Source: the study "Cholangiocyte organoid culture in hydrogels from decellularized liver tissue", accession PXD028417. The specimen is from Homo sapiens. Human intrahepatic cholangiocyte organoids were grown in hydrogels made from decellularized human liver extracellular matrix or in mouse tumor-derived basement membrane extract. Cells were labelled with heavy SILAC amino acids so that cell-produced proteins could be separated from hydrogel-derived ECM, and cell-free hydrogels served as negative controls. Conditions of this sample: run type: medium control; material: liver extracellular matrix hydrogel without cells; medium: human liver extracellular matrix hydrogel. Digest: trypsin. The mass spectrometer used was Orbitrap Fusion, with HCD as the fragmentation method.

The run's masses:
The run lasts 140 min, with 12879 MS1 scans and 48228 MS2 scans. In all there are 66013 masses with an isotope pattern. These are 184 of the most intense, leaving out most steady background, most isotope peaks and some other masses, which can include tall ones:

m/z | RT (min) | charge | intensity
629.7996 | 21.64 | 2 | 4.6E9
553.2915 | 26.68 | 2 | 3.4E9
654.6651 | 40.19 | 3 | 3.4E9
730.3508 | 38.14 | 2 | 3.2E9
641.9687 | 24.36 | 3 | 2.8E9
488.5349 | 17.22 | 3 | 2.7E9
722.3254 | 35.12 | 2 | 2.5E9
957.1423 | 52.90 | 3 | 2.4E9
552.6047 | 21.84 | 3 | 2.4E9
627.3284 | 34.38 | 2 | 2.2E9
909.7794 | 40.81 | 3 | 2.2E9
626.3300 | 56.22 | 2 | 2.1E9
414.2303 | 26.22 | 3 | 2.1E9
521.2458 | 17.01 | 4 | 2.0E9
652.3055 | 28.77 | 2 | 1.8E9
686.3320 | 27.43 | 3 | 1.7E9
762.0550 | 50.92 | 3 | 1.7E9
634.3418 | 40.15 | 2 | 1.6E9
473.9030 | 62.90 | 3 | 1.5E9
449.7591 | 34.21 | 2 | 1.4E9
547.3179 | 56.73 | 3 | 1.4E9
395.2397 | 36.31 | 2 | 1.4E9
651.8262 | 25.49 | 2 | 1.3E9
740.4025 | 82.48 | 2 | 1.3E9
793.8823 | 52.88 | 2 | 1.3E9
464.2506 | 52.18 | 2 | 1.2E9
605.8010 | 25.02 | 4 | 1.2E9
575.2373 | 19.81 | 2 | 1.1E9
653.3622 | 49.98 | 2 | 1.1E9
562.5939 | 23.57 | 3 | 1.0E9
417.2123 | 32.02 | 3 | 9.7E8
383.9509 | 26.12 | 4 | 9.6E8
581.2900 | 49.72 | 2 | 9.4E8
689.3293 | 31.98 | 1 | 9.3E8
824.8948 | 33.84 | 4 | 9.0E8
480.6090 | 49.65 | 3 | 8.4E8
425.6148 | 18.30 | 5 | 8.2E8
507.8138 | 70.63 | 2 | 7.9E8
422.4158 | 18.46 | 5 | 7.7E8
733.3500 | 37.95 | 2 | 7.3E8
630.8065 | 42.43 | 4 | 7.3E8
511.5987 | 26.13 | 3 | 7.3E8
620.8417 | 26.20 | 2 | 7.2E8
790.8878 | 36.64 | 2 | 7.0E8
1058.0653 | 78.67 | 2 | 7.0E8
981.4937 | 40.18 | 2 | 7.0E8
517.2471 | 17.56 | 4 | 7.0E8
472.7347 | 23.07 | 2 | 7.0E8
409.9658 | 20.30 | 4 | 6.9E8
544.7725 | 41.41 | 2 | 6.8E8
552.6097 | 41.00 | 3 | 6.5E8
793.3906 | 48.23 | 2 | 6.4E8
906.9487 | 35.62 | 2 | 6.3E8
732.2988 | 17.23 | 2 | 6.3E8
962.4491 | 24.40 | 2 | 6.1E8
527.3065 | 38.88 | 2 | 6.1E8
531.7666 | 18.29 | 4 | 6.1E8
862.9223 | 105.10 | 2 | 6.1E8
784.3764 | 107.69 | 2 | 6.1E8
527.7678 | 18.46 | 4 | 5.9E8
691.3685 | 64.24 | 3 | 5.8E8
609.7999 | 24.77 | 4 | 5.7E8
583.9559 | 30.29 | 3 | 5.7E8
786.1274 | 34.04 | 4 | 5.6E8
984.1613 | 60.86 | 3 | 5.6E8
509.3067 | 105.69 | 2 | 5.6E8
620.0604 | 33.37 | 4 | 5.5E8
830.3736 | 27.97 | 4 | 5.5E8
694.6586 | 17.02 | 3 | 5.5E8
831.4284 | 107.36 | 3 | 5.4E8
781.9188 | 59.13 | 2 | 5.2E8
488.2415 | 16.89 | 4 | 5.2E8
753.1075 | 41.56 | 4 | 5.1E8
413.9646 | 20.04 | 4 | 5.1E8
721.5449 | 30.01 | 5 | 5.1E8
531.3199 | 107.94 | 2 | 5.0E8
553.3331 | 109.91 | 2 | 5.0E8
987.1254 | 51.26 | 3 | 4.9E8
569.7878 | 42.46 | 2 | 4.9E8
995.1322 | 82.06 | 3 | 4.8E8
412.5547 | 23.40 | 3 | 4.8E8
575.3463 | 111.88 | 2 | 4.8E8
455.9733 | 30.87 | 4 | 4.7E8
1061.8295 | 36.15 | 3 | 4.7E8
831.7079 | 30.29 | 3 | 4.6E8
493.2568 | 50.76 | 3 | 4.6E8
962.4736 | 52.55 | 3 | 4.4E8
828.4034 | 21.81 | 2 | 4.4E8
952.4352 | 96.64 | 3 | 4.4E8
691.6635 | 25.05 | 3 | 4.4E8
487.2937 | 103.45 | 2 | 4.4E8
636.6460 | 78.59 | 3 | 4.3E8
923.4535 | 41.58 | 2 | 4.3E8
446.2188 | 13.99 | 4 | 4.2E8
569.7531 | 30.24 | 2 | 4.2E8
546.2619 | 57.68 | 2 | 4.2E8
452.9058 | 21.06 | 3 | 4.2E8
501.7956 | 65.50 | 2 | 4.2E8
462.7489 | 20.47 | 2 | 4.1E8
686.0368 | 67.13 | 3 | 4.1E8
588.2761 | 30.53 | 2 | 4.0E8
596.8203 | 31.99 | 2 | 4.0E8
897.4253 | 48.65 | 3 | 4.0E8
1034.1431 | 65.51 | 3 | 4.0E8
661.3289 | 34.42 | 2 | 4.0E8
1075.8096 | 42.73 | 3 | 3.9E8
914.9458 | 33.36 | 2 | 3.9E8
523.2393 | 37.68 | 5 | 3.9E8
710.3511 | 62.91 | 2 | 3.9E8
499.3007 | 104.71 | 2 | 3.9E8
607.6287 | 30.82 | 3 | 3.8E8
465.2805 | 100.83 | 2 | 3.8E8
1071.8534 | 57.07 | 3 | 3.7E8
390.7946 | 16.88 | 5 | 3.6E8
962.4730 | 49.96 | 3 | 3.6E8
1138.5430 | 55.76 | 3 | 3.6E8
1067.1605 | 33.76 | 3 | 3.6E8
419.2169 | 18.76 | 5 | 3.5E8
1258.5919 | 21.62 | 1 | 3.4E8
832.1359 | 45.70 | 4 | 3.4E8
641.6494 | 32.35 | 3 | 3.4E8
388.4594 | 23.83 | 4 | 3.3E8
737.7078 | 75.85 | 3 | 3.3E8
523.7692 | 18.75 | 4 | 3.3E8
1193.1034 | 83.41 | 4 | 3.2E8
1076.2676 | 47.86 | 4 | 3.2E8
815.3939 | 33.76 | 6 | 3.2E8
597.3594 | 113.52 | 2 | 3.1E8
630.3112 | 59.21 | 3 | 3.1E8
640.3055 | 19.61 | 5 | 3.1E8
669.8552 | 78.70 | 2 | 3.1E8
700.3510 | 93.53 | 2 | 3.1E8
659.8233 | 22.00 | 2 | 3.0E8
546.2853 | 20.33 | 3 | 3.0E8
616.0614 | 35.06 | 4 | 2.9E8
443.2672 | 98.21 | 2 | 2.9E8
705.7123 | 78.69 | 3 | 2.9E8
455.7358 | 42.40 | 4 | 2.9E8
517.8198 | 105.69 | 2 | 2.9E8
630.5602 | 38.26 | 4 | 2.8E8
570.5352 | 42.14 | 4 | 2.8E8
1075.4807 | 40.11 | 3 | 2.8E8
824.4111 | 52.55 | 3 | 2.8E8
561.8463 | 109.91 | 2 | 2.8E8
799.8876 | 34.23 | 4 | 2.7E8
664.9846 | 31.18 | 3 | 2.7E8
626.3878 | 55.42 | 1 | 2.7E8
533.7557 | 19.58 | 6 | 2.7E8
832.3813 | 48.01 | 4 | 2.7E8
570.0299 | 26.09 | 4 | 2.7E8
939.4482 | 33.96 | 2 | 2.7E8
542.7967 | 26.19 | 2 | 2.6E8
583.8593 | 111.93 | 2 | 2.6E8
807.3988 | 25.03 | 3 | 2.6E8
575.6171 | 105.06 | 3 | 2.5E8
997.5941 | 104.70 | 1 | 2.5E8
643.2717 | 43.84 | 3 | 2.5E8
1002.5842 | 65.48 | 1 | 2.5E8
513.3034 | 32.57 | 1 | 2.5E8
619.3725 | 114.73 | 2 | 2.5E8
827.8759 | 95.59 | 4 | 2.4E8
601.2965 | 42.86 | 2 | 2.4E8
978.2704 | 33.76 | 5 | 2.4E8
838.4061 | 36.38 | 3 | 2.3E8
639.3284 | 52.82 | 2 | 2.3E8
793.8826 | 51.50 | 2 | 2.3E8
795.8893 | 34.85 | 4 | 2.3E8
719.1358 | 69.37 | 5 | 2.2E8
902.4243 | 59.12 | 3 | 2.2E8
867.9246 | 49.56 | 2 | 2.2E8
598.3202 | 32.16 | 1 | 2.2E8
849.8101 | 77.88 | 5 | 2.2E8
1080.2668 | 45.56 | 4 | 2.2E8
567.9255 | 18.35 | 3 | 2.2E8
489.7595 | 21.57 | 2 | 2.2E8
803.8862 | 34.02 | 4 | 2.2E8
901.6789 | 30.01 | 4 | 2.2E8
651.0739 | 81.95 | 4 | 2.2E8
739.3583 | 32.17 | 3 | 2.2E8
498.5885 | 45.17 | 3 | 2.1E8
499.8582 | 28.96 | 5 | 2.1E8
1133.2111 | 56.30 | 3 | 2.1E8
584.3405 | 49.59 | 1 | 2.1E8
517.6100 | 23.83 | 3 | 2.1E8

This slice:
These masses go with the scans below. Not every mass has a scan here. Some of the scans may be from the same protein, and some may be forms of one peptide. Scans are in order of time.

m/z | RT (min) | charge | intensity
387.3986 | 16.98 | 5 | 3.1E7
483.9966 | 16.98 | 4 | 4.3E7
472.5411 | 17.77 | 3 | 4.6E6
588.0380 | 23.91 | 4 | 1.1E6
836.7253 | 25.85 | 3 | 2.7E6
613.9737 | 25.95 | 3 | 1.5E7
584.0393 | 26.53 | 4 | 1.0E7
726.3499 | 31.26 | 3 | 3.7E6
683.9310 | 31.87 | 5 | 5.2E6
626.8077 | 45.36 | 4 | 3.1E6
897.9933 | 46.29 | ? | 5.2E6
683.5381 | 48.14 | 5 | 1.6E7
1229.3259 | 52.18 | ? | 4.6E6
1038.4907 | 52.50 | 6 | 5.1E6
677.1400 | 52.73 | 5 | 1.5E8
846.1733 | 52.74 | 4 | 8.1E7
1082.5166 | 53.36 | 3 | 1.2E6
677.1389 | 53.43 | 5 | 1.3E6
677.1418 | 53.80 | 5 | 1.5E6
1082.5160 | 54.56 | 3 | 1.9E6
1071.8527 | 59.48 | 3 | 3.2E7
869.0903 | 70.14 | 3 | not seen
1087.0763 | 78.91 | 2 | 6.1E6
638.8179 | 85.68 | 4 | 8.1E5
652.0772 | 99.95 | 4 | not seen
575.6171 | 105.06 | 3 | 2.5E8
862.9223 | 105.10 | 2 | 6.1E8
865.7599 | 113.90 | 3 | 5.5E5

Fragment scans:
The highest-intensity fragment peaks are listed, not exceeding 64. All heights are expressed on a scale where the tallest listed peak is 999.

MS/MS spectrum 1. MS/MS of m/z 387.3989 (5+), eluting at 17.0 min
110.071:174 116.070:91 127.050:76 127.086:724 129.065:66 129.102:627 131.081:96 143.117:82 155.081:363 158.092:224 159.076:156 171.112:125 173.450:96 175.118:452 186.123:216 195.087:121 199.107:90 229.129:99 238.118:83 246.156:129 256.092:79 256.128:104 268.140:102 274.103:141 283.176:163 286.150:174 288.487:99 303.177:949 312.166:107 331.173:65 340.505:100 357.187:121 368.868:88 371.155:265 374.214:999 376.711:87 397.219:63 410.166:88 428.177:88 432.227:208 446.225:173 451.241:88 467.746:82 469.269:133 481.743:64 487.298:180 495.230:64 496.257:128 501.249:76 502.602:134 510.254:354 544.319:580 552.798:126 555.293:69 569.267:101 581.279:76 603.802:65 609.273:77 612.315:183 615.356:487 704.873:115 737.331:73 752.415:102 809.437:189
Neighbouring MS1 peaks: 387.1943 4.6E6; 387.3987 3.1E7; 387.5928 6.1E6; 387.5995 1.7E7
Fragment matches:
mz,ion
175.118,y1 +R
246.156,y2 +A
303.177,y3 +G
374.214,y4 +A
487.298,y5 +L
544.319,y6 +G
615.356,y7 +A
752.415,y8 +H
376.711,y8 2+
809.437,y9 +G
469.269,y10 2+ +K
555.293,y12 2+ +GD
612.315,y13 2+ +N
451.241,y14 3+ +K
704.873,y15 2+ +G
502.602,y16 3+ +P
155.081,b2 +GP
256.128,b3 +T
428.177,b5 +GD
158.092,y1-NH3
229.129,y2-NH3
286.150,y3-NH3
357.187,y4-NH3
603.802,y13-NH3 2+
238.118,b3-H2O
410.166,b5-H2O
127.086,a2
129.065,int(AG)
131.081,int(TG-CO)
143.117,int(GL-CO)
159.076,int(TG)
171.112,int(GL)
186.123,int(GK)
195.087,int(GH)
199.107,int(PT)
256.092,int(TGD-H2O)
274.103,int(TGD)
283.176,int(PGK)
371.155,int(PTGD)
397.219,int(PGKN)
569.267,int(PGKNGD)
110.071,H immonium
Candidate: GPTGDPGKNGDKGHAGLAGAR
ID confidence: 99%
Source protein: Collagen alpha-2(I) chain (COL1A2, P08123)

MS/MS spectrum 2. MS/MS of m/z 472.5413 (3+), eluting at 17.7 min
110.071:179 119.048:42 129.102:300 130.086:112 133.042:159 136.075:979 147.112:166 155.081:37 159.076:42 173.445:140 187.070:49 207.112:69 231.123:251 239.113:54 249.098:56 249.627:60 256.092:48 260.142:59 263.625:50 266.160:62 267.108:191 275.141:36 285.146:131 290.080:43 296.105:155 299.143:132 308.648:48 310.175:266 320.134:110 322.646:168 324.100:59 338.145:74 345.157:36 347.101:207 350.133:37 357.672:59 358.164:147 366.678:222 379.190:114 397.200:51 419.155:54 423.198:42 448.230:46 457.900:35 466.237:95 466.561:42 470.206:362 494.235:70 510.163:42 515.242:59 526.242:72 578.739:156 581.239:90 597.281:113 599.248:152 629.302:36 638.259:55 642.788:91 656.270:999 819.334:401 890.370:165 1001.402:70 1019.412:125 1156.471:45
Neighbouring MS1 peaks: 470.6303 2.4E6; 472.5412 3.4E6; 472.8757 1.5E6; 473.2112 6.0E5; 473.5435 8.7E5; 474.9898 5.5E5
Fragment matches:
mz,ion
147.112,y1 +K
310.175,y2 +Y
470.206,y3 +C(cam)
599.248,y4 +E
656.270,y5 +G
819.334,y6 +Y
890.370,y7 +A
1019.412,y8 +E
1156.471,y9 +H
578.739,y9 2+
642.788,y10 2+ +K
260.142,b2 +MK
397.200,b3 +H
526.242,b4 +E
263.625,b4 2+
597.281,b5 +A
299.143,b5 2+
129.102,y1-H2O
130.086,y1-NH3
581.239,y4-H2O
638.259,y5-H2O
1001.402,y8-H2O
379.190,b3-H2O
159.076,int(GE-CO)
187.070,int(GE)
239.113,int(HE-CO)
249.098,int(HE-H2O)
266.160,int(KH)
267.108,int(HE)
290.080,int(EC(cam))
296.105,int(C(cam)Y-CO)
320.134,int(HEA-H2O)
324.100,int(C(cam)Y)
338.145,int(HEA)
347.101,int(GEC(cam))
350.133,int(YGE)
466.237,int(KHEA)
510.163,int(YGEC(cam))
110.071,H immonium
133.042,C(cam) immonium
136.075,Y immonium
Candidate: MKHEAYGEC(cam)YK
ID confidence: 99%
Source protein: Collagen alpha-2(VI) chain (COL6A2, P12110)

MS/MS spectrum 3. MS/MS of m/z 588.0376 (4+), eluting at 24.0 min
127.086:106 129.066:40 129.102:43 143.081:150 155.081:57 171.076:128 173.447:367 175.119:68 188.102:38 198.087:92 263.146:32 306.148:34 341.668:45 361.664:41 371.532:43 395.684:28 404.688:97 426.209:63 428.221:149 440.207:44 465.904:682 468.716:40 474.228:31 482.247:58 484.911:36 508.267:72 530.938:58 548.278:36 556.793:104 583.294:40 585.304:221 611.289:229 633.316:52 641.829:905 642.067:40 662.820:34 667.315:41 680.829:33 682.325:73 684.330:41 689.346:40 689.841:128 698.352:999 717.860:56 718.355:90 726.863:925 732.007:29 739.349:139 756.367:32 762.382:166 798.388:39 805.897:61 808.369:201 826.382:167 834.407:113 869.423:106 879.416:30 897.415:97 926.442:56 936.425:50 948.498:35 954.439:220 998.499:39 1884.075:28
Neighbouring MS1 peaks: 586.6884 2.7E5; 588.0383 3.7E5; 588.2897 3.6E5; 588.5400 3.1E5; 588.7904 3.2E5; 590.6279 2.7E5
Fragment matches:
mz,ion
175.119,y1 +R
508.267,y10 2+
556.793,y11 2+ +P
371.532,y11 3+
585.304,y12 2+ +G
641.829,y13 2+ +P(ox)
428.221,y13 3+
698.352,y14 2+ +P(ox)
465.904,y14 3+
726.863,y15 2+ +G
484.911,y15 3+
762.382,y16 2+ +A
805.897,y17 2+ +S
834.407,y18 2+ +G
482.247,b5
611.289,b6 +E
306.148,b6 2+
682.325,b7 +A
341.668,b7 2+
739.349,b8 +G
826.382,b9 +S
897.415,b10 +A
954.439,b11 +G
998.499,y10-NH3
548.278,y11-NH3 2+
633.316,y13-NH3 2+
689.346,y14-H2O 2+
689.841,y14-NH3 2+
717.860,y15-H2O 2+
718.355,y15-NH3 2+
361.664,b8-NH3 2+
808.369,b9-H2O
404.688,b9-H2O 2+
440.207,b10-H2O 2+
936.425,b11-H2O
468.716,b11-H2O 2+
583.294,a6
798.388,a9
869.423,a10
926.442,a11
127.086,int(GP-CO)
129.066,int(AG)
143.081,int(GP(ox)-CO)
155.081,int(GP)
171.076,int(GP(ox))
Candidate: RGPNGEAGSAGP(ox)P(ox)GPP(ox)GLRGSP(ox)GSR
ID confidence: 75%
Competing matches: something else [25%]
Source protein: Collagen alpha-2(I) chain (COL1A2, P08123), if the peptide is right

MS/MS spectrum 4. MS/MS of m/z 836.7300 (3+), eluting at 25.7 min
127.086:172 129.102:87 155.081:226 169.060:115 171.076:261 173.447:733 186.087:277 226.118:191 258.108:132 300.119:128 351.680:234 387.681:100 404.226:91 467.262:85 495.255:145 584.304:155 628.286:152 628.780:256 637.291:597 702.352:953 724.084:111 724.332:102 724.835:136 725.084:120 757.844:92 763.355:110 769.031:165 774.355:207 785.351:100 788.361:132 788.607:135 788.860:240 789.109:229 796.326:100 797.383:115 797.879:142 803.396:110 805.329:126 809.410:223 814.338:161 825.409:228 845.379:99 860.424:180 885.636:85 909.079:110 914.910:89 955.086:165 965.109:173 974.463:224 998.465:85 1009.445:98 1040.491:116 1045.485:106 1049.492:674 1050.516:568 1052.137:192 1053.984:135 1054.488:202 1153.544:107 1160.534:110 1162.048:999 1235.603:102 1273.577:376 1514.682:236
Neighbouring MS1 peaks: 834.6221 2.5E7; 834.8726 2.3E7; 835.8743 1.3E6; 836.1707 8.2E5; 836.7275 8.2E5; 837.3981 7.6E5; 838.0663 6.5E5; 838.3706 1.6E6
Fragment matches:
mz,ion
404.226,y4
702.352,y7 +P(ox)GQ
351.680,y7 2+
803.396,y8 +T
860.424,y9 +G
974.463,y10 +N
1160.534,y12 +GE
1273.577,y13 +P(ox)
637.291,y13 2+
1514.682,y16 +P(ox)GA
757.844,y16 2+
1049.492,y22 2+
1162.048,y25 2+ +PGA
186.087,b2 +GQ
1235.603,b14
628.286,y13-H2O 2+
628.780,y13-NH3 2+
1040.491,y22-H2O 2+
1153.544,y25-NH3 2+
169.060,b2-NH3
127.086,int(PG-CO)
155.081,int(PG)
171.076,int(P(ox)G)
226.118,int(QP)
300.119,int(GEP(ox))
495.255,int(PGAP(ox)GV)
584.304,int(P(ox)GVKGE)
Candidate: GQPGAP(ox)GVKGEP(ox)GAP(ox)GENGTP(ox)GQTGAR
ID confidence: 35%
Competing matches: something else [65%]
Source protein: Collagen alpha-2(I) chain (COL1A2, P08123), if the peptide is right

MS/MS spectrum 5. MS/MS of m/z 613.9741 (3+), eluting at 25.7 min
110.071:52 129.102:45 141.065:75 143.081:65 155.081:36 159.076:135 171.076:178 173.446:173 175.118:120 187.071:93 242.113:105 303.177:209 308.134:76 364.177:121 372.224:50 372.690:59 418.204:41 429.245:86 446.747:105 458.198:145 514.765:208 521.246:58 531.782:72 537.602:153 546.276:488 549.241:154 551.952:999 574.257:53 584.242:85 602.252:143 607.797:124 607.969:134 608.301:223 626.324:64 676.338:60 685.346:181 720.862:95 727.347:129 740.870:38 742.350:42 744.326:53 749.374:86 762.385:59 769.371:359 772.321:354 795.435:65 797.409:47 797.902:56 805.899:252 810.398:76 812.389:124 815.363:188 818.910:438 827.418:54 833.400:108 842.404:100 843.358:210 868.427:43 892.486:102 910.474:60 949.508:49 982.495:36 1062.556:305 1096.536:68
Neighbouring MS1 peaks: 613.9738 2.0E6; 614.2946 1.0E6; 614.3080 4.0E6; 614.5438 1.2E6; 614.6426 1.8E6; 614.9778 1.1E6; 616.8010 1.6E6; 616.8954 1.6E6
Fragment matches:
mz,ion
175.118,y1 +R
303.177,y3 +GA
418.204,y4 +D
372.690,y7 2+ +P(ox)GR
514.765,y10 2+ +IGN
607.797,y12 2+ +GE
827.418,y16 2+
551.952,y16 3+
187.071,b2 +GE
626.324,b6
812.389,b8 +GE
982.495,b10 +IG
1096.536,b11 +N
769.371,b15 2+
833.400,b17 2+ +GA
727.347,y7-NH3
364.177,y7-NH3 2+
762.385,y15-NH3 2+
818.910,y16-NH3 2+
159.076,a2
607.969,precursor-H2O 3+
608.301,precursor-NH3 3+
Candidate: GEP(ox)GLRGEIGNP(ox)GRDGAR
ID confidence: 35%
Competing matches: something else [65%]
Source protein: Collagen alpha-2(I) chain (COL1A2, P08123), if the peptide is right

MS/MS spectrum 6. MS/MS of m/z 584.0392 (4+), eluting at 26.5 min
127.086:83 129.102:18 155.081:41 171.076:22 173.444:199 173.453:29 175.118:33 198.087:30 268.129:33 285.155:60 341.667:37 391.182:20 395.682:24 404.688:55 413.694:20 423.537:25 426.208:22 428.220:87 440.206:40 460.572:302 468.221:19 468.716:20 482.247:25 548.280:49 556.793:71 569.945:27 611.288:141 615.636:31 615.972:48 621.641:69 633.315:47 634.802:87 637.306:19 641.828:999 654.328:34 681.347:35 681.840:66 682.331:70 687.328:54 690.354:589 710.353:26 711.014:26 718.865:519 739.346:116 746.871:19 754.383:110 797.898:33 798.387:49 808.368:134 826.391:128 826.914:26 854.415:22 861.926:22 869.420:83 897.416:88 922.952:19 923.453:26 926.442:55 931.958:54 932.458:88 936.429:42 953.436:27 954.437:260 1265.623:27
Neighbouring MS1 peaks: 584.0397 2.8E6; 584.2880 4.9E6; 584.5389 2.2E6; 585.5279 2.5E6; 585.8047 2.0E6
Fragment matches:
mz,ion
175.118,y1 +R
556.793,y11 2+
641.828,y13 2+ +P(ox)G
428.220,y13 3+
690.354,y14 2+ +P
460.572,y14 3+
718.865,y15 2+ +G
754.383,y16 2+ +A
797.898,y17 2+ +S
861.926,y19 2+ +AG
926.442,y20 2+ +E
482.247,b5
611.288,b6 +E
682.331,b7 +A
341.667,b7 2+
739.346,b8 +G
413.694,b9 2+ +S
897.416,b10 +A
954.437,b11 +G
548.280,y11-NH3 2+
1265.623,y13-NH3
633.315,y13-NH3 2+
681.347,y14-H2O 2+
681.840,y14-NH3 2+
710.353,y15-NH3 2+
808.368,b9-H2O
404.688,b9-H2O 2+
440.206,b10-H2O 2+
936.429,b11-H2O
468.716,b11-H2O 2+
654.328,a7
869.420,a10
127.086,int(GP-CO)
155.081,int(GP)
171.076,int(P(ox)G)
268.129,int(GPP(ox))
Candidate: RGPNGEAGSAGPP(ox)GPP(ox)GLRGSP(ox)GSR
ID confidence: 35%
Competing matches: something else [65%]
Source protein: Collagen alpha-2(I) chain (COL1A2, P08123), if the peptide is right

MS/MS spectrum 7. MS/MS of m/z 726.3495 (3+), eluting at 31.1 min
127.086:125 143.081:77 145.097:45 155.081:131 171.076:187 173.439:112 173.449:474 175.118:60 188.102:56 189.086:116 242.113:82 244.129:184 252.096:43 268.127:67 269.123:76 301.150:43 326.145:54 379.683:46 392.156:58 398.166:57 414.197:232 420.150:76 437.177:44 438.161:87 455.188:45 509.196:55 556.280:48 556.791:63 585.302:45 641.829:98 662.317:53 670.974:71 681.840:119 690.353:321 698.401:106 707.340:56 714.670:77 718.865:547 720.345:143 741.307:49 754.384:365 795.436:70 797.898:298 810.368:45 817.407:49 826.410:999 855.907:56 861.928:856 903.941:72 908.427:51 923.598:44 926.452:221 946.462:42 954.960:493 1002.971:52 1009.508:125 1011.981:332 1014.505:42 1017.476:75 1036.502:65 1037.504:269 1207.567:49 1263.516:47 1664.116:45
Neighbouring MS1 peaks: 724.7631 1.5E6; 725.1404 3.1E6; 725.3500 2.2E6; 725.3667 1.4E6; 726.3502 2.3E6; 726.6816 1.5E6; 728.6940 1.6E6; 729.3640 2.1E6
Fragment matches:
mz,ion
175.118,y1 +R
556.791,y11 2+
585.302,y12 2+ +G
641.829,y13 2+ +P(ox)
690.353,y14 2+ +P
718.865,y15 2+ +G
754.384,y16 2+ +A
797.898,y17 2+ +S
826.410,y18 2+ +G
861.928,y19 2+ +A
926.452,y20 2+ +E
954.960,y21 2+ +G
1011.981,y22 2+ +N
707.340,y23 3+ +P
155.081,b2 +GP
269.123,b3 +N
326.145,b4 +G
455.188,b5 +E
741.307,b9
681.840,y14-NH3 2+
817.407,y18-H2O 2+
1002.971,y22-H2O 2+
252.096,b3-NH3
437.177,b5-H2O
438.161,b5-NH3
509.196,b6-NH3
127.086,a2
720.345,precursor-H2O 3+
143.081,int(P(ox)G-CO)
171.076,int(P(ox)G)
268.127,int(GPP(ox))
398.166,int(PNGE)
Candidate: GPNGEAGSAGPP(ox)GPP(ox)GLRGSP(ox)GSR
ID confidence: 65%
Competing matches: something else [35%]
Source protein: Collagen alpha-2(I) chain (COL1A2, P08123), if the peptide is right

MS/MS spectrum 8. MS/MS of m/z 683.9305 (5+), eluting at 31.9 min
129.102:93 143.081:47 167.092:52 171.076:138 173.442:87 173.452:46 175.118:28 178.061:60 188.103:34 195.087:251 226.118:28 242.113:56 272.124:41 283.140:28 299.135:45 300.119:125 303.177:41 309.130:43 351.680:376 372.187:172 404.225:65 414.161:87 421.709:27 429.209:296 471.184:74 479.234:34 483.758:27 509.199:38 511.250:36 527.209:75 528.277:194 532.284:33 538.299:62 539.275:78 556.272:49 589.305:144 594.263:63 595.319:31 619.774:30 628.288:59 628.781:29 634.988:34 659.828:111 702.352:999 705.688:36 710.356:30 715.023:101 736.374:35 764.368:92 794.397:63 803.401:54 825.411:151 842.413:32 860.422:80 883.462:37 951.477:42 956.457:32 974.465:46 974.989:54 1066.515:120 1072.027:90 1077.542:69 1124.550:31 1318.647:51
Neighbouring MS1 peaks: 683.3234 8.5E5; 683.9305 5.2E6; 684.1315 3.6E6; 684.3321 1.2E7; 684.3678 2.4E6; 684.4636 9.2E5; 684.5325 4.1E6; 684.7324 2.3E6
Fragment matches:
mz,ion
175.118,y1 +R
303.177,y3 +GA
404.225,y4 +T
532.284,y5 +Q
589.305,y6 +G
702.352,y7 +P(ox)
351.680,y7 2+
803.401,y8 +T
860.422,y9 +G
974.465,y10 +N
195.087,b2 +GH
309.130,b3 +N
479.234,b5 +GL
594.263,b6 +D
764.368,b8 +GL
1077.542,b11 +KGQ
539.275,b11 2+
1318.647,b14 +P(ox)GA
659.828,b14 2+
794.397,b17 2+ +P(ox)GV
951.477,b20 2+ +KGE
1072.027,b23 2+ +P(ox)GA
715.023,b23 3+
842.413,y9-H2O
421.709,y9-H2O 2+
956.457,y10-H2O
628.288,y13-H2O 2+
628.781,y13-NH3 2+
167.092,a2
736.374,a8
143.081,int(P(ox)G-CO)
171.076,int(P(ox)G)
242.113,int(QP(ox))
272.124,int(GTP(ox))
299.135,int(GQP(ox))
300.119,int(GEP(ox))
414.161,int(P(ox)GEN)
471.184,int(P(ox)GENG)
511.250,int(P(ox)GAP(ox)GV)
Candidate: GHNGLDGLKGQP(ox)GAP(ox)GVKGEP(ox)GAP(ox)GENGTP(ox)GQTGAR
ID confidence: 70%
Competing matches: something else [30%]
Source protein: Collagen alpha-2(I) chain (COL1A2, P08123), if the peptide is right

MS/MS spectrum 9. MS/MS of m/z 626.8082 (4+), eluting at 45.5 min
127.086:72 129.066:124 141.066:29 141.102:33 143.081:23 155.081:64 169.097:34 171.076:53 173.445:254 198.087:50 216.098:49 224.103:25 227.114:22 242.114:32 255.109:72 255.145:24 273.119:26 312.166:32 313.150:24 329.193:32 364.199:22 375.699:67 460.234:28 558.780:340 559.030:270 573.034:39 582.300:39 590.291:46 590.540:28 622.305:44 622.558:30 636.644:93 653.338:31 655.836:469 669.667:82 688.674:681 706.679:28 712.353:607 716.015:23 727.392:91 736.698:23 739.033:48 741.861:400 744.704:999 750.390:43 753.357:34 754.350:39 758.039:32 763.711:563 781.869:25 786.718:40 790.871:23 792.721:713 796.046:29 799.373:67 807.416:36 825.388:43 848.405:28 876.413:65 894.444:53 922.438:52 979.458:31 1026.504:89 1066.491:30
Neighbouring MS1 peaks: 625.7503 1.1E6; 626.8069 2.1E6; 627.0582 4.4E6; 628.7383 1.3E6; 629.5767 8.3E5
Fragment matches:
mz,ion
329.193,y3 +GPR
460.234,y4 +M
727.392,y7 +PGL
364.199,y7 2+
1026.504,y10 +P(ox)GE
655.836,y13 2+ +AGR
741.861,y15 2+ +GD
799.373,y16 2+ +N(deam)
876.413,y18 2+ +GP
636.644,y19 3+ +R
669.667,y20 3+ +V
688.674,y21 3+ +G
712.353,y22 3+ +A
744.704,y23 3+ +P
763.711,y24 3+ +G
573.034,y24 4+
792.721,y25 3+ +S
129.066,b2 +GA
216.098,b3 +S
273.119,b4 +G
255.145,y2-NH3
312.166,y3-NH3
198.087,b3-H2O
255.109,b4-H2O
622.305,precursor-H2O 4+
127.086,int(GP-CO)
141.102,int(PA-CO)
143.081,int(P(ox)G-CO)
155.081,int(GP)
169.097,int(PA)
171.076,int(P(ox)G)
224.103,int(SGP-H2O)
242.114,int(SGP)
313.150,int(ASGP)
622.558,precursor-H2O 4+ isotope
Candidate: GASGPAGVRGPN(deam)GDAGRP(ox)GEPGLMGPR
ID confidence: 99%
Source protein: Collagen alpha-2(I) chain (COL1A2, P08123)

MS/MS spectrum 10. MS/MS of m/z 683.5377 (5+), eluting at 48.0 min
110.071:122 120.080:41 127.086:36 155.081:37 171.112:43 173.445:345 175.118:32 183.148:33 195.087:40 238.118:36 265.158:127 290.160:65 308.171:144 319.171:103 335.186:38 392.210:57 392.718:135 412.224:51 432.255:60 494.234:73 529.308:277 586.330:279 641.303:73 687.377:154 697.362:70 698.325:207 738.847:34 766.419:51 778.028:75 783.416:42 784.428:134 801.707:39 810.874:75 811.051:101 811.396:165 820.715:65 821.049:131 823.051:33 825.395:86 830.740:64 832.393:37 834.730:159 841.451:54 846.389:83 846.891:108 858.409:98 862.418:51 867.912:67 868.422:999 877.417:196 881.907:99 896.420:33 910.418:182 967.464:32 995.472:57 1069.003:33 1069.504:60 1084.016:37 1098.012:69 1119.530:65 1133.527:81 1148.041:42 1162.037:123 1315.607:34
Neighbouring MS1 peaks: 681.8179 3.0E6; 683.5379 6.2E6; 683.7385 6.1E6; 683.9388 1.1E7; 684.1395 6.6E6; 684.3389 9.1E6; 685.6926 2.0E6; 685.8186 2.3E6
Fragment matches:
mz,ion
175.118,y1 +R
319.171,y3 +GS
432.255,y4 +I
529.308,y5 +P
265.158,y5 2+
586.330,y6 +G
687.377,y7 +T
784.428,y8 +P
392.718,y8 2+
841.451,y9 +G
830.740,y27 3+
868.422,y28 3+ +P(ox)
171.112,b2 +GL
308.171,b3 +H
494.234,b5 +GE
641.303,b6 +F
698.325,b7 +G
811.051,b25 3+
834.730,b26 3+ +A
858.409,b27 3+ +A
1315.607,b28 2+ +G
877.417,b28 3+
335.186,y7-H2O 2+
766.419,y8-H2O
412.224,y9-H2O 2+
290.160,b3-H2O
127.086,int(GP-CO)
155.081,int(GP)
195.087,int(HG)
110.071,H immonium
120.080,F immonium
Candidate: GLHGEFGLP(ox)GP(ox)AGP(ox)RGERGPP(ox)GESGAAGPTGPIGSR
ID confidence: 25%
Competing matches: GLHGEFGLP(ox)GPAGP(ox)RGERGP(ox)P(ox)GESGAAGPTGPIGSR [25%]; GLHGEFGLP(ox)GP(ox)AGPRGERGP(ox)P(ox)GESGAAGPTGPIGSR [25%]; something else [25%]
The site of the modification is ambiguous.
Source protein: Collagen alpha-2(I) chain (COL1A2, P08123), if the peptide is right

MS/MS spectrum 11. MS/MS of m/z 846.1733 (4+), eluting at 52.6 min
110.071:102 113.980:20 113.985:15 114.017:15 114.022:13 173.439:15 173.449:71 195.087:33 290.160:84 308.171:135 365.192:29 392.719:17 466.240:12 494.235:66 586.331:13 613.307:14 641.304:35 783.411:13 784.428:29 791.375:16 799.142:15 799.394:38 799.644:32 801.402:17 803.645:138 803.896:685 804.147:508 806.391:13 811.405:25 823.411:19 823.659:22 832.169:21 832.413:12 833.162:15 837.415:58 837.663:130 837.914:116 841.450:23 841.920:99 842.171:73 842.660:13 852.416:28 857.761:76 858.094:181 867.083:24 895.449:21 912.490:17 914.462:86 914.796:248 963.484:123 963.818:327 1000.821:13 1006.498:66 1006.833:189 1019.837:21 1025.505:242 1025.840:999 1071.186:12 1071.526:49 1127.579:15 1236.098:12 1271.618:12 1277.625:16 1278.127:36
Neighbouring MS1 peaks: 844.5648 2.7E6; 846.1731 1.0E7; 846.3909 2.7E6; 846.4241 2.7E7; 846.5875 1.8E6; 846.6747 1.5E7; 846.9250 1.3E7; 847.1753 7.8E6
Fragment matches:
mz,ion
586.331,y6
784.428,y8 +PT
392.719,y8 2+
841.450,y9 +G
912.490,y10 +A
1127.579,y13 +SGA
857.761,y28 3+
895.449,y29 3+ +L
914.462,y30 3+ +G
963.484,y31 3+ +F
1006.498,y32 3+ +E
1025.505,y33 3+ +G
1071.186,y34 3+ +H
803.645,y34 4+
308.171,b3 +GLH
365.192,b4 +G
494.235,b5 +E
641.304,b6 +F
811.405,b8 +GL
823.411,b17 2+
1277.625,y28-NH3 2+
290.160,b3-H2O
466.240,a5
613.307,a6
783.411,a8
841.920,precursor-NH3 4+
110.071,H immonium
842.171,precursor-NH3 4+ isotope
858.094,y28 3+ isotope
914.796,y30 3+ isotope
963.818,y31 3+ isotope
1006.833,y32 3+ isotope
1278.127,y28-NH3 2+ isotope
Candidate: GLHGEFGLP(ox)GPAGPRGERGPP(ox)GESGAAGPTGPIGSR
ID confidence: 30%
Competing matches: something else [70%]
Source protein: Collagen alpha-2(I) chain (COL1A2, P08123), if the peptide is right

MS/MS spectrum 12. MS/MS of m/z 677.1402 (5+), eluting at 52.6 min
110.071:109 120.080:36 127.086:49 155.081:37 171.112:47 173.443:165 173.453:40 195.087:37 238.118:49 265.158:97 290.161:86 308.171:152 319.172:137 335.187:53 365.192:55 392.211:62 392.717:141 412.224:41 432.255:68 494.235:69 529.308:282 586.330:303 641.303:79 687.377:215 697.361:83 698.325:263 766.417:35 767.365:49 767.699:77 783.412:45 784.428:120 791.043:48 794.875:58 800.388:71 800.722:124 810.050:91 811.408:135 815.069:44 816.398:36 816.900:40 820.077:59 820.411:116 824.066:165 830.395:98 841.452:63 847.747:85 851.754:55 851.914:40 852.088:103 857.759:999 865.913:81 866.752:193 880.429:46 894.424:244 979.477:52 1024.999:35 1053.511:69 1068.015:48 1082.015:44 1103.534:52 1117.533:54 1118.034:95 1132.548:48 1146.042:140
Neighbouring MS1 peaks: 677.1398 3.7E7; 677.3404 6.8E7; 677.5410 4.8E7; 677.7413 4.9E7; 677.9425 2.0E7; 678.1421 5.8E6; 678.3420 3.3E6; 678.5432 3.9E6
Fragment matches:
mz,ion
319.172,y3 +GSR
432.255,y4 +I
529.308,y5 +P
265.158,y5 2+
586.330,y6 +G
687.377,y7 +T
784.428,y8 +P
392.717,y8 2+
841.452,y9 +G
820.077,y27 3+
857.759,y28 3+ +P(ox)
171.112,b2 +GL
308.171,b3 +H
365.192,b4 +G
494.235,b5 +E
641.303,b6 +F
698.325,b7 +G
811.408,b8 +L
800.388,b25 3+
824.066,b26 3+ +A
847.747,b27 3+ +A
866.752,b28 3+ +G
335.187,y7-H2O 2+
766.417,y8-H2O
412.224,y9-H2O 2+
290.161,b3-H2O
783.412,a8
127.086,int(GP-CO)
155.081,int(GP)
195.087,int(HG)
110.071,H immonium
120.080,F immonium
800.722,b25 3+ isotope
820.411,y27 3+ isotope
Candidate: GLHGEFGLP(ox)GPAGPRGERGPP(ox)GESGAAGPTGPIGSR
ID confidence: 30%
Competing matches: something else [70%]
Source protein: Collagen alpha-2(I) chain (COL1A2, P08123), if the peptide is right

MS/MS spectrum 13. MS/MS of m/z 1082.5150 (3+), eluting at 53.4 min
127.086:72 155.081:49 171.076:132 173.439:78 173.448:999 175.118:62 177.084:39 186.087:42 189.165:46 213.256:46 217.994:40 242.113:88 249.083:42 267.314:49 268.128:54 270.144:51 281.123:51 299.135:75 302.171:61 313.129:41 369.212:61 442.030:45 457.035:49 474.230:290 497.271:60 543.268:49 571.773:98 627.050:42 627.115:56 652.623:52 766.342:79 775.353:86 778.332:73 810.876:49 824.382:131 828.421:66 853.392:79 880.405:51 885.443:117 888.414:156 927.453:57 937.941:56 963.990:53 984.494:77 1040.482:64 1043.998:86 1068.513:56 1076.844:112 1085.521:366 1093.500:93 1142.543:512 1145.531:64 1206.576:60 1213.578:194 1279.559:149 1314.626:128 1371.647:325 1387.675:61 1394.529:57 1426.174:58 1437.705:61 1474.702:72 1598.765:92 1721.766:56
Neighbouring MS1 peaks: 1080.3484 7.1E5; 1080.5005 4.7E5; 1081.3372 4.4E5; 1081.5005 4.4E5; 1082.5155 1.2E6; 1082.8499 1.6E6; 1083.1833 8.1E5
Fragment matches:
mz,ion
175.118,y1 +R
474.230,y4 +P(ox)GE
828.421,y8
885.443,y9 +G
1085.521,y11 +P(ox)S
543.268,y11 2+
1142.543,y12 +G
571.773,y12 2+
1213.578,y13 +A
1314.626,y14 +T
1371.647,y15 +G
1598.765,y18 +GAV
155.081,b2 +GP
242.113,b3 +S
299.135,b4 +G
1093.500,b12
1279.559,b14 +GE
824.382,b18 2+
888.414,b20 2+ +GA
937.941,b21 2+ +V
281.123,b4-H2O
766.342,b17-NH3 2+
127.086,a2
1076.844,precursor-NH3 3+
171.076,int(GP(ox))
268.128,int(P(ox)GP)
270.144,int(P(ox)GV)
369.212,int(P(ox)GVV)
497.271,int(P(ox)GVVGA)
Candidate: GPSGP(ox)P(ox)GPDGNKGEP(ox)GVVGAVGTAGP(ox)SGPSGLP(ox)GER
ID confidence: 15%
Competing matches: GPSGPP(ox)GP(ox)DGNKGEP(ox)GVVGAVGTAGP(ox)SGPSGLP(ox)GER [15%]; something else [70%]
The site of the modification is ambiguous.
Source protein: Collagen alpha-2(I) chain (COL1A2, P08123), if the peptide is right

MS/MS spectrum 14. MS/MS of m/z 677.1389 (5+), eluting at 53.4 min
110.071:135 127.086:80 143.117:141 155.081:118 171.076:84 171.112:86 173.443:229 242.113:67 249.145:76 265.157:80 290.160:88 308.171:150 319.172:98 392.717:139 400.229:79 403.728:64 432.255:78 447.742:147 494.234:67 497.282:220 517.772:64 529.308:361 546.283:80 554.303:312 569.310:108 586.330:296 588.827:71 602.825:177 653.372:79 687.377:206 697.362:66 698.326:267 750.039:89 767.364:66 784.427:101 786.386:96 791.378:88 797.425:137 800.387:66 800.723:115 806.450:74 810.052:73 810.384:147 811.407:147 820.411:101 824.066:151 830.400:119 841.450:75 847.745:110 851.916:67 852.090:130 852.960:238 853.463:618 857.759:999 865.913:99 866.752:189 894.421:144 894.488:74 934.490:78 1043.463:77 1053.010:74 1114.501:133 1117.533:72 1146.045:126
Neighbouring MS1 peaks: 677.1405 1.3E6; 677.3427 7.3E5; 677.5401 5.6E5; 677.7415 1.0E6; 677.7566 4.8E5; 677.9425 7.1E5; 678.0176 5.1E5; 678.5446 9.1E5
Fragment matches:
mz,ion
319.172,y3 +GSR
432.255,y4 +I
529.308,y5 +P
265.157,y5 2+
586.330,y6 +G
687.377,y7 +T
784.427,y8 +P
392.717,y8 2+
841.450,y9 +G
857.759,y28 3+
171.112,b2 +GL
308.171,b3 +H
494.234,b5 +GE
698.326,b7 +FG
811.407,b8 +L
800.387,b25 3+
824.066,b26 3+ +A
847.745,b27 3+ +A
866.752,b28 3+ +G
447.742,y10-H2O 2+
290.160,b3-H2O
143.117,a2
127.086,int(GP-CO)
155.081,int(GP)
171.076,int(P(ox)G)
110.071,H immonium
800.723,b25 3+ isotope
Candidate: GLHGEFGLP(ox)GPAGPRGERGPP(ox)GESGAAGPTGPIGSR
ID confidence: 30%
Competing matches: something else [70%]
Source protein: Collagen alpha-2(I) chain (COL1A2, P08123), if the peptide is right

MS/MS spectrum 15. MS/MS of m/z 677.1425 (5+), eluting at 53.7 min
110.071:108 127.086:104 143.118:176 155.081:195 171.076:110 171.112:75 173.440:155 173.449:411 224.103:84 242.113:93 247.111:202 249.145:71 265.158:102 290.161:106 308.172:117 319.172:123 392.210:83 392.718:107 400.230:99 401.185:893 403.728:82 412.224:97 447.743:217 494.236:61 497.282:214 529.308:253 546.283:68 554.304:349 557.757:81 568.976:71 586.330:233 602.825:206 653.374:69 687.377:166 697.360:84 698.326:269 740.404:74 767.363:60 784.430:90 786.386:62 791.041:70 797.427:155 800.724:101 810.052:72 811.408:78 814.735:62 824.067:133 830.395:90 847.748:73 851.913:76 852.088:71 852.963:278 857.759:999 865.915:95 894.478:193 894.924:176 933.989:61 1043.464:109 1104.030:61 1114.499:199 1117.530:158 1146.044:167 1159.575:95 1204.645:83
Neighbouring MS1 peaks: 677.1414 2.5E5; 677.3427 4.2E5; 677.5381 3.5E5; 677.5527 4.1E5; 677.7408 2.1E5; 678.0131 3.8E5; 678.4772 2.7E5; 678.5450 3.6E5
Fragment matches:
mz,ion
319.172,y3 +GSR
529.308,y5 +PI
265.158,y5 2+
586.330,y6 +G
687.377,y7 +T
784.430,y8 +P
392.718,y8 2+
857.759,y28 3+
171.112,b2 +GL
308.172,b3 +H
494.236,b5 +GE
698.326,b7 +FG
811.408,b8 +L
824.067,b26 3+
847.748,b27 3+ +A
412.224,y9-H2O 2+
894.478,y10-H2O
447.743,y10-H2O 2+
290.161,b3-H2O
143.118,a2
110.071,H immonium
Candidate: GLHGEFGLP(ox)GPAGPRGERGPP(ox)GESGAAGPTGPIGSR
ID confidence: 25%
Competing matches: something else [75%]
Source protein: Collagen alpha-2(I) chain (COL1A2, P08123), if the peptide is right

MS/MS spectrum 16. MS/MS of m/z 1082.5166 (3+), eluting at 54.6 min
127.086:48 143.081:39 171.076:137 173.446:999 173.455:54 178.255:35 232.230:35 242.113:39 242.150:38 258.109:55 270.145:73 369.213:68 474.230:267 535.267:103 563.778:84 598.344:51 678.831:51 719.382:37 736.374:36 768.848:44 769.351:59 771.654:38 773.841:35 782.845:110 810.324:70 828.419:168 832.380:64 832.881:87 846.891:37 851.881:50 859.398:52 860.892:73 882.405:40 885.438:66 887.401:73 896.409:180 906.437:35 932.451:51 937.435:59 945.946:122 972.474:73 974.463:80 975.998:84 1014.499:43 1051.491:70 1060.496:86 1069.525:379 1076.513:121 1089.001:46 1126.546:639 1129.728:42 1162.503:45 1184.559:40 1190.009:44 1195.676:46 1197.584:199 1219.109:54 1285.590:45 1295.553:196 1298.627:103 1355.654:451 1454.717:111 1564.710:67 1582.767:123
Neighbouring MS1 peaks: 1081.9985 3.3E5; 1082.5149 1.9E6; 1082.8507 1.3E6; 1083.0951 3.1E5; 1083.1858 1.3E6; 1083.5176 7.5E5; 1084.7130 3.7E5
Fragment matches:
mz,ion
474.230,y4
828.419,y8
885.438,y9 +G
972.474,y10 +S
1069.525,y11 +P
535.267,y11 2+
1126.546,y12 +G
563.778,y12 2+
1197.584,y13 +A
1298.627,y14 +T
1355.654,y15 +G
1454.717,y16 +V
1582.767,y18 +GA
975.998,y22 2+
171.076,b2 +GP(ox)
258.109,b3 +S
810.324,b9
1295.553,b14
782.845,b17 2+ +P(ox)GV
832.380,b18 2+ +V
860.892,b19 2+ +G
896.409,b20 2+ +A
945.946,b21 2+ +V
974.463,b22 2+ +G
1060.496,b24 2+ +TA
1089.001,b25 2+ +G
773.841,b17-H2O 2+
851.881,b19-H2O 2+
887.401,b20-H2O 2+
937.435,b21-NH3 2+
1051.491,b24-H2O 2+
143.081,a2
1076.513,precursor-H2O 3+
242.113,int(GPS)
270.145,int(P(ox)GV)
369.213,int(P(ox)GVV)
832.881,b18 2+ isotope
Candidate: GP(ox)SGP(ox)P(ox)GPDGNKGEP(ox)GVVGAVGTAGPSGPSGLP(ox)GER
ID confidence: 20%
Competing matches: GP(ox)SGPP(ox)GP(ox)DGNKGEP(ox)GVVGAVGTAGPSGPSGLP(ox)GER [20%]; something else [60%]
The site of the modification is ambiguous.
Source protein: Collagen alpha-2(I) chain (COL1A2, P08123), if the peptide is right

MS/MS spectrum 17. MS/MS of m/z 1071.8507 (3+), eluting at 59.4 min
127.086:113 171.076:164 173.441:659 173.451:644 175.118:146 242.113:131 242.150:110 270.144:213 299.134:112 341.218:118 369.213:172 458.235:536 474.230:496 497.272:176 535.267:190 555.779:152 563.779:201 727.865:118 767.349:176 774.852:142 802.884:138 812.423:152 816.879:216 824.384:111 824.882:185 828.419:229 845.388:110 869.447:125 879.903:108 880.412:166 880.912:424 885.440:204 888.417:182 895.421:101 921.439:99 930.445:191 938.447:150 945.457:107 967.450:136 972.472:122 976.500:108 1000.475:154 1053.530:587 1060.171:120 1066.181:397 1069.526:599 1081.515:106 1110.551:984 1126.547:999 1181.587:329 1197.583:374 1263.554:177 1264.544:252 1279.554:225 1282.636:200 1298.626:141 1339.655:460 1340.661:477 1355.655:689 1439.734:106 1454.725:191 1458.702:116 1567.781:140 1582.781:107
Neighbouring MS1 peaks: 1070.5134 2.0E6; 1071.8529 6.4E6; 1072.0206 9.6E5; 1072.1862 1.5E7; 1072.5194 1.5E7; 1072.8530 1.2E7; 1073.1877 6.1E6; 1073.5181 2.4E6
Fragment matches:
mz,ion
175.118,y1 +R
474.230,y4 +P(ox)GE
828.419,y8
885.440,y9 +G
972.472,y10 +S
1069.526,y11 +P
535.267,y11 2+
1126.547,y12 +G
563.779,y12 2+
1197.583,y13 +A
1298.626,y14 +T
1355.655,y15 +G
1454.725,y16 +V
727.865,y16 2+
1582.781,y18 +GA
242.113,b3 +GPS
299.134,b4 +G
1263.554,b14
880.412,b20 2+
1181.587,y26-NH3 2+
921.439,b21-NH3 2+
1000.475,b23-NH3 2+
127.086,a2
1066.181,precursor-NH3 3+
171.076,int(P(ox)G)
270.144,int(P(ox)GV)
369.213,int(P(ox)GVV)
497.272,int(P(ox)GVVGA)
Candidate: GPSGPP(ox)GPDGNKGEP(ox)GVVGAVGTAGPSGPSGLP(ox)GER
ID confidence: 30%
Competing matches: something else [70%]
Source protein: Collagen alpha-2(I) chain (COL1A2, P08123), if the peptide is right

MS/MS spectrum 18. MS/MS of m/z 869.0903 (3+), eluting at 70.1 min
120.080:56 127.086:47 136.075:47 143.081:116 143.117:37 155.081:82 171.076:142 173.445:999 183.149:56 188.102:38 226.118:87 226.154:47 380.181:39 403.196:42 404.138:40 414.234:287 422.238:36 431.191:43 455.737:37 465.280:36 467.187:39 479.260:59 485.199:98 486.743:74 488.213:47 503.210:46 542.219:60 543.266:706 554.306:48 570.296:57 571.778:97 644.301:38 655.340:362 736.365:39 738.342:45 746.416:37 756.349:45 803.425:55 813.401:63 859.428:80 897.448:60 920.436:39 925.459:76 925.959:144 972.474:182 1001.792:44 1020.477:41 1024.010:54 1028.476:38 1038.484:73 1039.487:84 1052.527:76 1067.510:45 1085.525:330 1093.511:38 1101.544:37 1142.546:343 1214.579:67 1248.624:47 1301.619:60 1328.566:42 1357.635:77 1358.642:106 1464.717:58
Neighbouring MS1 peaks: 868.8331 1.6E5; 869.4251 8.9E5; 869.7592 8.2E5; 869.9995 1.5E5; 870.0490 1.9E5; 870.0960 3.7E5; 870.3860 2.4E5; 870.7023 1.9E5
Fragment matches:
mz,ion
414.234,y4
655.340,y7 +P(ox)GA
859.428,y9 +GF
972.474,y10 +P(ox)
486.743,y10 2+
1085.525,y11 +P(ox)
543.266,y11 2+
1142.546,y12 +G
571.778,y12 2+
1357.635,y15 +GSA
925.459,y21 2+
404.138,b5
503.210,b6 +V
756.349,b9 +GPV
1038.484,b13
1248.624,b15 +PI
226.154,y2-H2O
485.199,b6-H2O
542.219,b7-H2O
738.342,b9-H2O
1020.477,b13-H2O
127.086,int(GP-CO)
143.081,int(GP(ox)-CO)
155.081,int(GP)
171.076,int(GP(ox))
226.118,int(GPA)
422.238,int(PVGPA)
431.191,int(P(ox)P(ox)GF)
479.260,int(PVGPAG)
488.213,int(P(ox)GFP(ox)G)
120.080,F immonium
925.959,y21 2+ isotope
1039.487,b13 isotope
1358.642,y15 isotope
Candidate: GSDGSVGPVGPAGPIGSAGP(ox)P(ox)GFP(ox)GAP(ox)GPK
ID confidence: 40%
Competing matches: something else [60%]
Source protein: Collagen alpha-2(I) chain (COL1A2, P08123), if the peptide is right

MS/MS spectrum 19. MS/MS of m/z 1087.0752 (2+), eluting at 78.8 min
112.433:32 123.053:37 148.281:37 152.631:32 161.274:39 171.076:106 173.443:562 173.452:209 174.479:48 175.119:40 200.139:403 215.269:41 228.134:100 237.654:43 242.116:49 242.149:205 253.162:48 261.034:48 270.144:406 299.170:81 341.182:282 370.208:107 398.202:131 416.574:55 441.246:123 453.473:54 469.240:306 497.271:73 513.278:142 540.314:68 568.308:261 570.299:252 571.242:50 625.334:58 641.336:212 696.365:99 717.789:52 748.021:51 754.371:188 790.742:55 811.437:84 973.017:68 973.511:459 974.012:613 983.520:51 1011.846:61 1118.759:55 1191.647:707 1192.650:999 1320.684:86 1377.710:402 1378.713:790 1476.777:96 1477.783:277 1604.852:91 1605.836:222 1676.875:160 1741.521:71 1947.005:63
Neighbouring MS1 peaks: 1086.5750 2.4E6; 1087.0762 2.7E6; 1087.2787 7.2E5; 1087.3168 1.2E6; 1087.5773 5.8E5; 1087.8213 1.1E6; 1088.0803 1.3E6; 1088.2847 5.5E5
Fragment matches: nothing assigned
Candidate: none found

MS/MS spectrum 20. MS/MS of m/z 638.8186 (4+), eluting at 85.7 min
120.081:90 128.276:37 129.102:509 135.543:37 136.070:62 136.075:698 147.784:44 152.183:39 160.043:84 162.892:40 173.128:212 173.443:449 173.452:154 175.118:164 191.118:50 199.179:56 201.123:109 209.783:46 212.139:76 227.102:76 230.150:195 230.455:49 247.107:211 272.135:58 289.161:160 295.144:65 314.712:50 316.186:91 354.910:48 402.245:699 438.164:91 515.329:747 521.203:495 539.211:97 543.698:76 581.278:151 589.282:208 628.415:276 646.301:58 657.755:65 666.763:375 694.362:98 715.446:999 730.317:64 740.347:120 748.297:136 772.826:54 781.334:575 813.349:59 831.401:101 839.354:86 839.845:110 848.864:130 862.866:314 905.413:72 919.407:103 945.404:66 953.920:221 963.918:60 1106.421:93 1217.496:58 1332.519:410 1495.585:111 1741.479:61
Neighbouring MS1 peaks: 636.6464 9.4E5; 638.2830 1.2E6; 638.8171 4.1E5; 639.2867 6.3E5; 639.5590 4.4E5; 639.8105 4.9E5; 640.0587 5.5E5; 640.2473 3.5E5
Fragment matches:
mz,ion
175.118,y1 +R
289.161,y2 +N
402.245,y3 +L
515.329,y4 +I
628.415,y5 +L
314.712,y5 2+
715.446,y6 +S
230.150,b2 +TK
781.334,b13 2+
862.866,b14 2+ +Y
919.407,b15 2+ +L
272.135,y2-NH3
212.139,b2-H2O
772.826,b13-NH3 2+
953.920,b16-H2O 2+
173.128,int(LS-CO)
201.123,int(LS)
227.102,int(PE)
730.317,int(PESERM)
136.075,Y immonium
Candidate: TKPESERMPC(cam)TEDYLSLILNR
ID confidence: 90%
Source protein: Albumin (ALB, P02769, Bos taurus), a common contaminant

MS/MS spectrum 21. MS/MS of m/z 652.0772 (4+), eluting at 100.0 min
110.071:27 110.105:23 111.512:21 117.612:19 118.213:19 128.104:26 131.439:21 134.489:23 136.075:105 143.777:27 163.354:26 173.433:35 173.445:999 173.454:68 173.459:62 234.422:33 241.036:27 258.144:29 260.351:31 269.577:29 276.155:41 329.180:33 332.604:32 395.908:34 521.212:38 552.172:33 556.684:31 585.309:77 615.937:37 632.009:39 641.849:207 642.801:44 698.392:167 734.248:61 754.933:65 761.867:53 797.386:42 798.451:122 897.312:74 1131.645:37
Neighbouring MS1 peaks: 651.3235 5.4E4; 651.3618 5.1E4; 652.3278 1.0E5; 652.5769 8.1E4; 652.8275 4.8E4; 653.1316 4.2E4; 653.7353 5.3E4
Fragment matches:
mz,ion
276.155,y2 +EK
585.309,y9 2+
641.849,y10 2+ +L
698.392,y11 2+ +I
754.933,y12 2+ +L
798.451,y13 2+ +S
734.248,b6
897.312,b7 +Y
258.144,y2-H2O
110.071,H immonium
136.075,Y immonium
Candidate: MPC(cam)TEDYLSLILN(deam)RLC(cam)VLHEK
ID confidence: 80%
Competing matches: something else [20%]
Source protein: Albumin (ALB, P02769, Bos taurus), a common contaminant, if the peptide is right

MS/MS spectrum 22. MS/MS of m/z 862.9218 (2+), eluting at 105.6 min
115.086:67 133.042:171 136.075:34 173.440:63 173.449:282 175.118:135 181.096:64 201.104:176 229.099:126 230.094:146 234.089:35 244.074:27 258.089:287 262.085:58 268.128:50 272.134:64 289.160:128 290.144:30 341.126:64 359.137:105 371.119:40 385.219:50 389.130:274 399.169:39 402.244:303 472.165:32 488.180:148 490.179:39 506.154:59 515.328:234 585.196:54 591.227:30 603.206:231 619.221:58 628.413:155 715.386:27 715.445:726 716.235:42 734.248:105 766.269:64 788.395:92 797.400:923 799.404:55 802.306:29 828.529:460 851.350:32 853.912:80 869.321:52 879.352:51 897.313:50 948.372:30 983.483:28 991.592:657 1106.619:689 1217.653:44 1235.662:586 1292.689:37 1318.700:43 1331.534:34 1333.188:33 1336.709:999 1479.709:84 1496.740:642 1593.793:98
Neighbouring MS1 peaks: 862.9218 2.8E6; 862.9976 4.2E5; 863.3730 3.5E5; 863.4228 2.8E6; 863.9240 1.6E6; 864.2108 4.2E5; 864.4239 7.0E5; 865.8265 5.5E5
Compared with scan 20, this peptide measures about 827.42 Da lighter. Recurring here: scan 20's y1, y2, y3, y4, y5 and y6.
Fragment matches:
mz,ion
175.118,y1 +R
289.160,y2 +N
402.244,y3 +L
515.328,y4 +I
628.413,y5 +L
715.445,y6 +S
828.529,y7 +L
991.592,y8 +Y
1106.619,y9 +D
1235.662,y10 +E
1336.709,y11 +T
1496.740,y12 +C(cam)
1593.793,y13 +P
797.400,y13 2+
229.099,b2 +MP
389.130,b3 +C(cam)
490.179,b4 +T
619.221,b5 +E
734.248,b6 +D
897.313,b7 +Y
272.134,y2-NH3
385.219,y3-NH3
1217.653,y10-H2O
1318.700,y11-H2O
1479.709,y12-NH3
788.395,y13-H2O 2+
371.119,b3-H2O
472.165,b4-H2O
716.235,b6-H2O
201.104,a2
591.227,a5
869.321,a7
853.912,precursor-H2O 2+
230.094,int(PC(cam)-CO)
234.089,int(C(cam)T-CO)
244.074,int(C(cam)T-H2O)
258.089,int(PC(cam))
262.085,int(C(cam)T)
341.126,int(PC(cam)T-H2O)
359.137,int(PC(cam)T)
488.180,int(PC(cam)TE)
506.154,int(C(cam)TED)
603.206,int(PC(cam)TED)
766.269,int(PC(cam)TEDY)
133.042,C(cam) immonium
136.075,Y immonium
Candidate: MPC(cam)TEDYLSLILNR
ID confidence: 99%
Source protein: Albumin (ALB, P02769, Bos taurus), a common contaminant

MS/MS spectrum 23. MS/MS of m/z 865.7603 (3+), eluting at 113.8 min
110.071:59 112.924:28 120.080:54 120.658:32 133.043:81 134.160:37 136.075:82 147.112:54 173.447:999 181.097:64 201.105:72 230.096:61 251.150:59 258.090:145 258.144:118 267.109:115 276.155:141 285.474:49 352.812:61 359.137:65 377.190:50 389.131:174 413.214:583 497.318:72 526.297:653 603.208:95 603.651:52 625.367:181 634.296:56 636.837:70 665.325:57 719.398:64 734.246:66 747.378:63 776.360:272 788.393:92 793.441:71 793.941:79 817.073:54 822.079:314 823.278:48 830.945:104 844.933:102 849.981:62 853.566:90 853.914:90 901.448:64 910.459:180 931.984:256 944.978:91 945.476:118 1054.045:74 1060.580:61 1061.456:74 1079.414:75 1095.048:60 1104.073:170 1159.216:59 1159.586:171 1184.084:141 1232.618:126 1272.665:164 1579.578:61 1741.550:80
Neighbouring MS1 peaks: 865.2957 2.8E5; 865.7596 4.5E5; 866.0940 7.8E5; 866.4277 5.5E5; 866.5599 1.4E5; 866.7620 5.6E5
Compared with scan 22, the neutral mass is about 870.43 Da heavier. Shared peaks include scan 22's b3 and b6. Moved by the same mass, divided by the ion's charge: that scan's y2 to 1159.586 (y9 here), y3 to 1272.665 (y10 here), y13 2+ to 1232.618 (y20 2+ here).
Fragment matches:
mz,ion
147.112,y1 +K
276.155,y2 +E
413.214,y3 +H
526.297,y4 +L
625.367,y5 +V
776.360,y6 +C(triox)
1159.586,y9 +NRL
1272.665,y10 +L
636.837,y10 2+
793.441,y13 2+ +SLI
849.981,y14 2+ +L
1104.073,y18 2+
1184.084,y19 2+ +C(cam)
1232.618,y20 2+ +P
822.079,y20 3+
389.131,b3 +MPC(cam)
734.246,b6 +TED
853.914,b14 2+
910.459,b15 2+ +L
258.144,y2-H2O
1079.414,b9-H2O
901.448,b15-H2O 2+
201.105,a2
230.096,int(PC(cam)-CO)
251.150,int(LH)
258.090,int(PC(cam))
267.109,int(HE)
359.137,int(PC(cam)T)
497.318,int(ILNR)
603.208,int(PC(cam)TED)
110.071,H immonium
133.043,C(cam) immonium
136.075,Y immonium
793.941,y13 2+ isotope
Candidate: MPC(cam)TEDYLSLILNRLC(triox)VLHEK
ID confidence: 90%
Source protein: Albumin (ALB, P02769, Bos taurus), a common contaminant

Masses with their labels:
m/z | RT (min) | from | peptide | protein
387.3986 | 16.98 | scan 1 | GPTGDPGKNGDKGHAGLAGAR | COL1A2
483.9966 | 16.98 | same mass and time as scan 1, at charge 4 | GPTGDPGKNGDKGHAGLAGAR | COL1A2
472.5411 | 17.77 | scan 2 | MKHEAYGEC(cam)YK | COL6A2
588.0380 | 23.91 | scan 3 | RGPNGEAGSAGP(ox)P(ox)GPP(ox)GLRGSP(ox)GSR (uncertain) | COL1A2, if the peptide is right
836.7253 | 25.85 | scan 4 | GQPGAP(ox)GVKGEP(ox)GAP(ox)GENGTP(ox)GQTGAR (only a guess) | COL1A2, if the peptide is right
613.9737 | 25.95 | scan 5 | GEP(ox)GLRGEIGNP(ox)GRDGAR (only a guess) | COL1A2, if the peptide is right
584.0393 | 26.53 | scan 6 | RGPNGEAGSAGPP(ox)GPP(ox)GLRGSP(ox)GSR (only a guess) | COL1A2, if the peptide is right
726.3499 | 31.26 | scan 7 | GPNGEAGSAGPP(ox)GPP(ox)GLRGSP(ox)GSR (uncertain) | COL1A2, if the peptide is right
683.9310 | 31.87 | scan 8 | GHNGLDGLKGQP(ox)GAP(ox)GVKGEP(ox)GAP(ox)GENGTP(ox)GQTGAR (uncertain) | COL1A2, if the peptide is right
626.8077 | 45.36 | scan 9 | GASGPAGVRGPN(deam)GDAGRP(ox)GEPGLMGPR | COL1A2
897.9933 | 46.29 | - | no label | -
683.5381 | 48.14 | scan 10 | GLHGEFGLP(ox)GP(ox)AGP(ox)RGERGPP(ox)GESGAAGPTGPIGSR (only a guess) | COL1A2, if the peptide is right
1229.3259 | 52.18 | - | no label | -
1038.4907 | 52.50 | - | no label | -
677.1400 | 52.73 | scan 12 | GLHGEFGLP(ox)GPAGPRGERGPP(ox)GESGAAGPTGPIGSR (only a guess) | COL1A2, if the peptide is right
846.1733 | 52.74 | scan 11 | GLHGEFGLP(ox)GPAGPRGERGPP(ox)GESGAAGPTGPIGSR (only a guess) | COL1A2, if the peptide is right
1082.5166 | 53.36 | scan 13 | GPSGP(ox)P(ox)GPDGNKGEP(ox)GVVGAVGTAGP(ox)SGPSGLP(ox)GER (only a guess) | COL1A2, if the peptide is right
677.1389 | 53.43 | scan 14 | GLHGEFGLP(ox)GPAGPRGERGPP(ox)GESGAAGPTGPIGSR (only a guess) | COL1A2, if the peptide is right
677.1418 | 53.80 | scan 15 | GLHGEFGLP(ox)GPAGPRGERGPP(ox)GESGAAGPTGPIGSR (only a guess) | COL1A2, if the peptide is right
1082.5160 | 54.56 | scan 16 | GP(ox)SGP(ox)P(ox)GPDGNKGEP(ox)GVVGAVGTAGPSGPSGLP(ox)GER (only a guess) | COL1A2, if the peptide is right
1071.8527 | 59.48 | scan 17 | GPSGPP(ox)GPDGNKGEP(ox)GVVGAVGTAGPSGPSGLP(ox)GER (only a guess) | COL1A2, if the peptide is right
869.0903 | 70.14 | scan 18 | GSDGSVGPVGPAGPIGSAGP(ox)P(ox)GFP(ox)GAP(ox)GPK (only a guess) | COL1A2, if the peptide is right
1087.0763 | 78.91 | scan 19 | no label | -
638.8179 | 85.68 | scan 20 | TKPESERMPC(cam)TEDYLSLILNR | ALB of Bos taurus, a contaminant
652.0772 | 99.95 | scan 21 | MPC(cam)TEDYLSLILN(deam)RLC(cam)VLHEK (uncertain) | ALB of Bos taurus, a contaminant, if the peptide is right
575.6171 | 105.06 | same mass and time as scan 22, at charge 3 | MPC(cam)TEDYLSLILNR | ALB of Bos taurus, a contaminant
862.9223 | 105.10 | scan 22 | MPC(cam)TEDYLSLILNR | ALB of Bos taurus, a contaminant
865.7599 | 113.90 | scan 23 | MPC(cam)TEDYLSLILNRLC(triox)VLHEK | ALB of Bos taurus, a contaminant

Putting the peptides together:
- Scans 1 and 9: 2 peptides of Collagen alpha-2(I) chain (COL1A2, P08123). These scans cover residues 424-450 and 499-519 of its 1366 residues. Scans 3, 4, 5, 6, 7, 8, 10, 11, 12, 13, 14, 15, 16, 17 and 18 may belong here too.
- Scans 20, 22 and 23: 3 peptides of Albumin (ALB, P02769, Bos taurus), a common contaminant. These scans cover residues 462-489 of its 607 residues. Scan 21 may belong here too.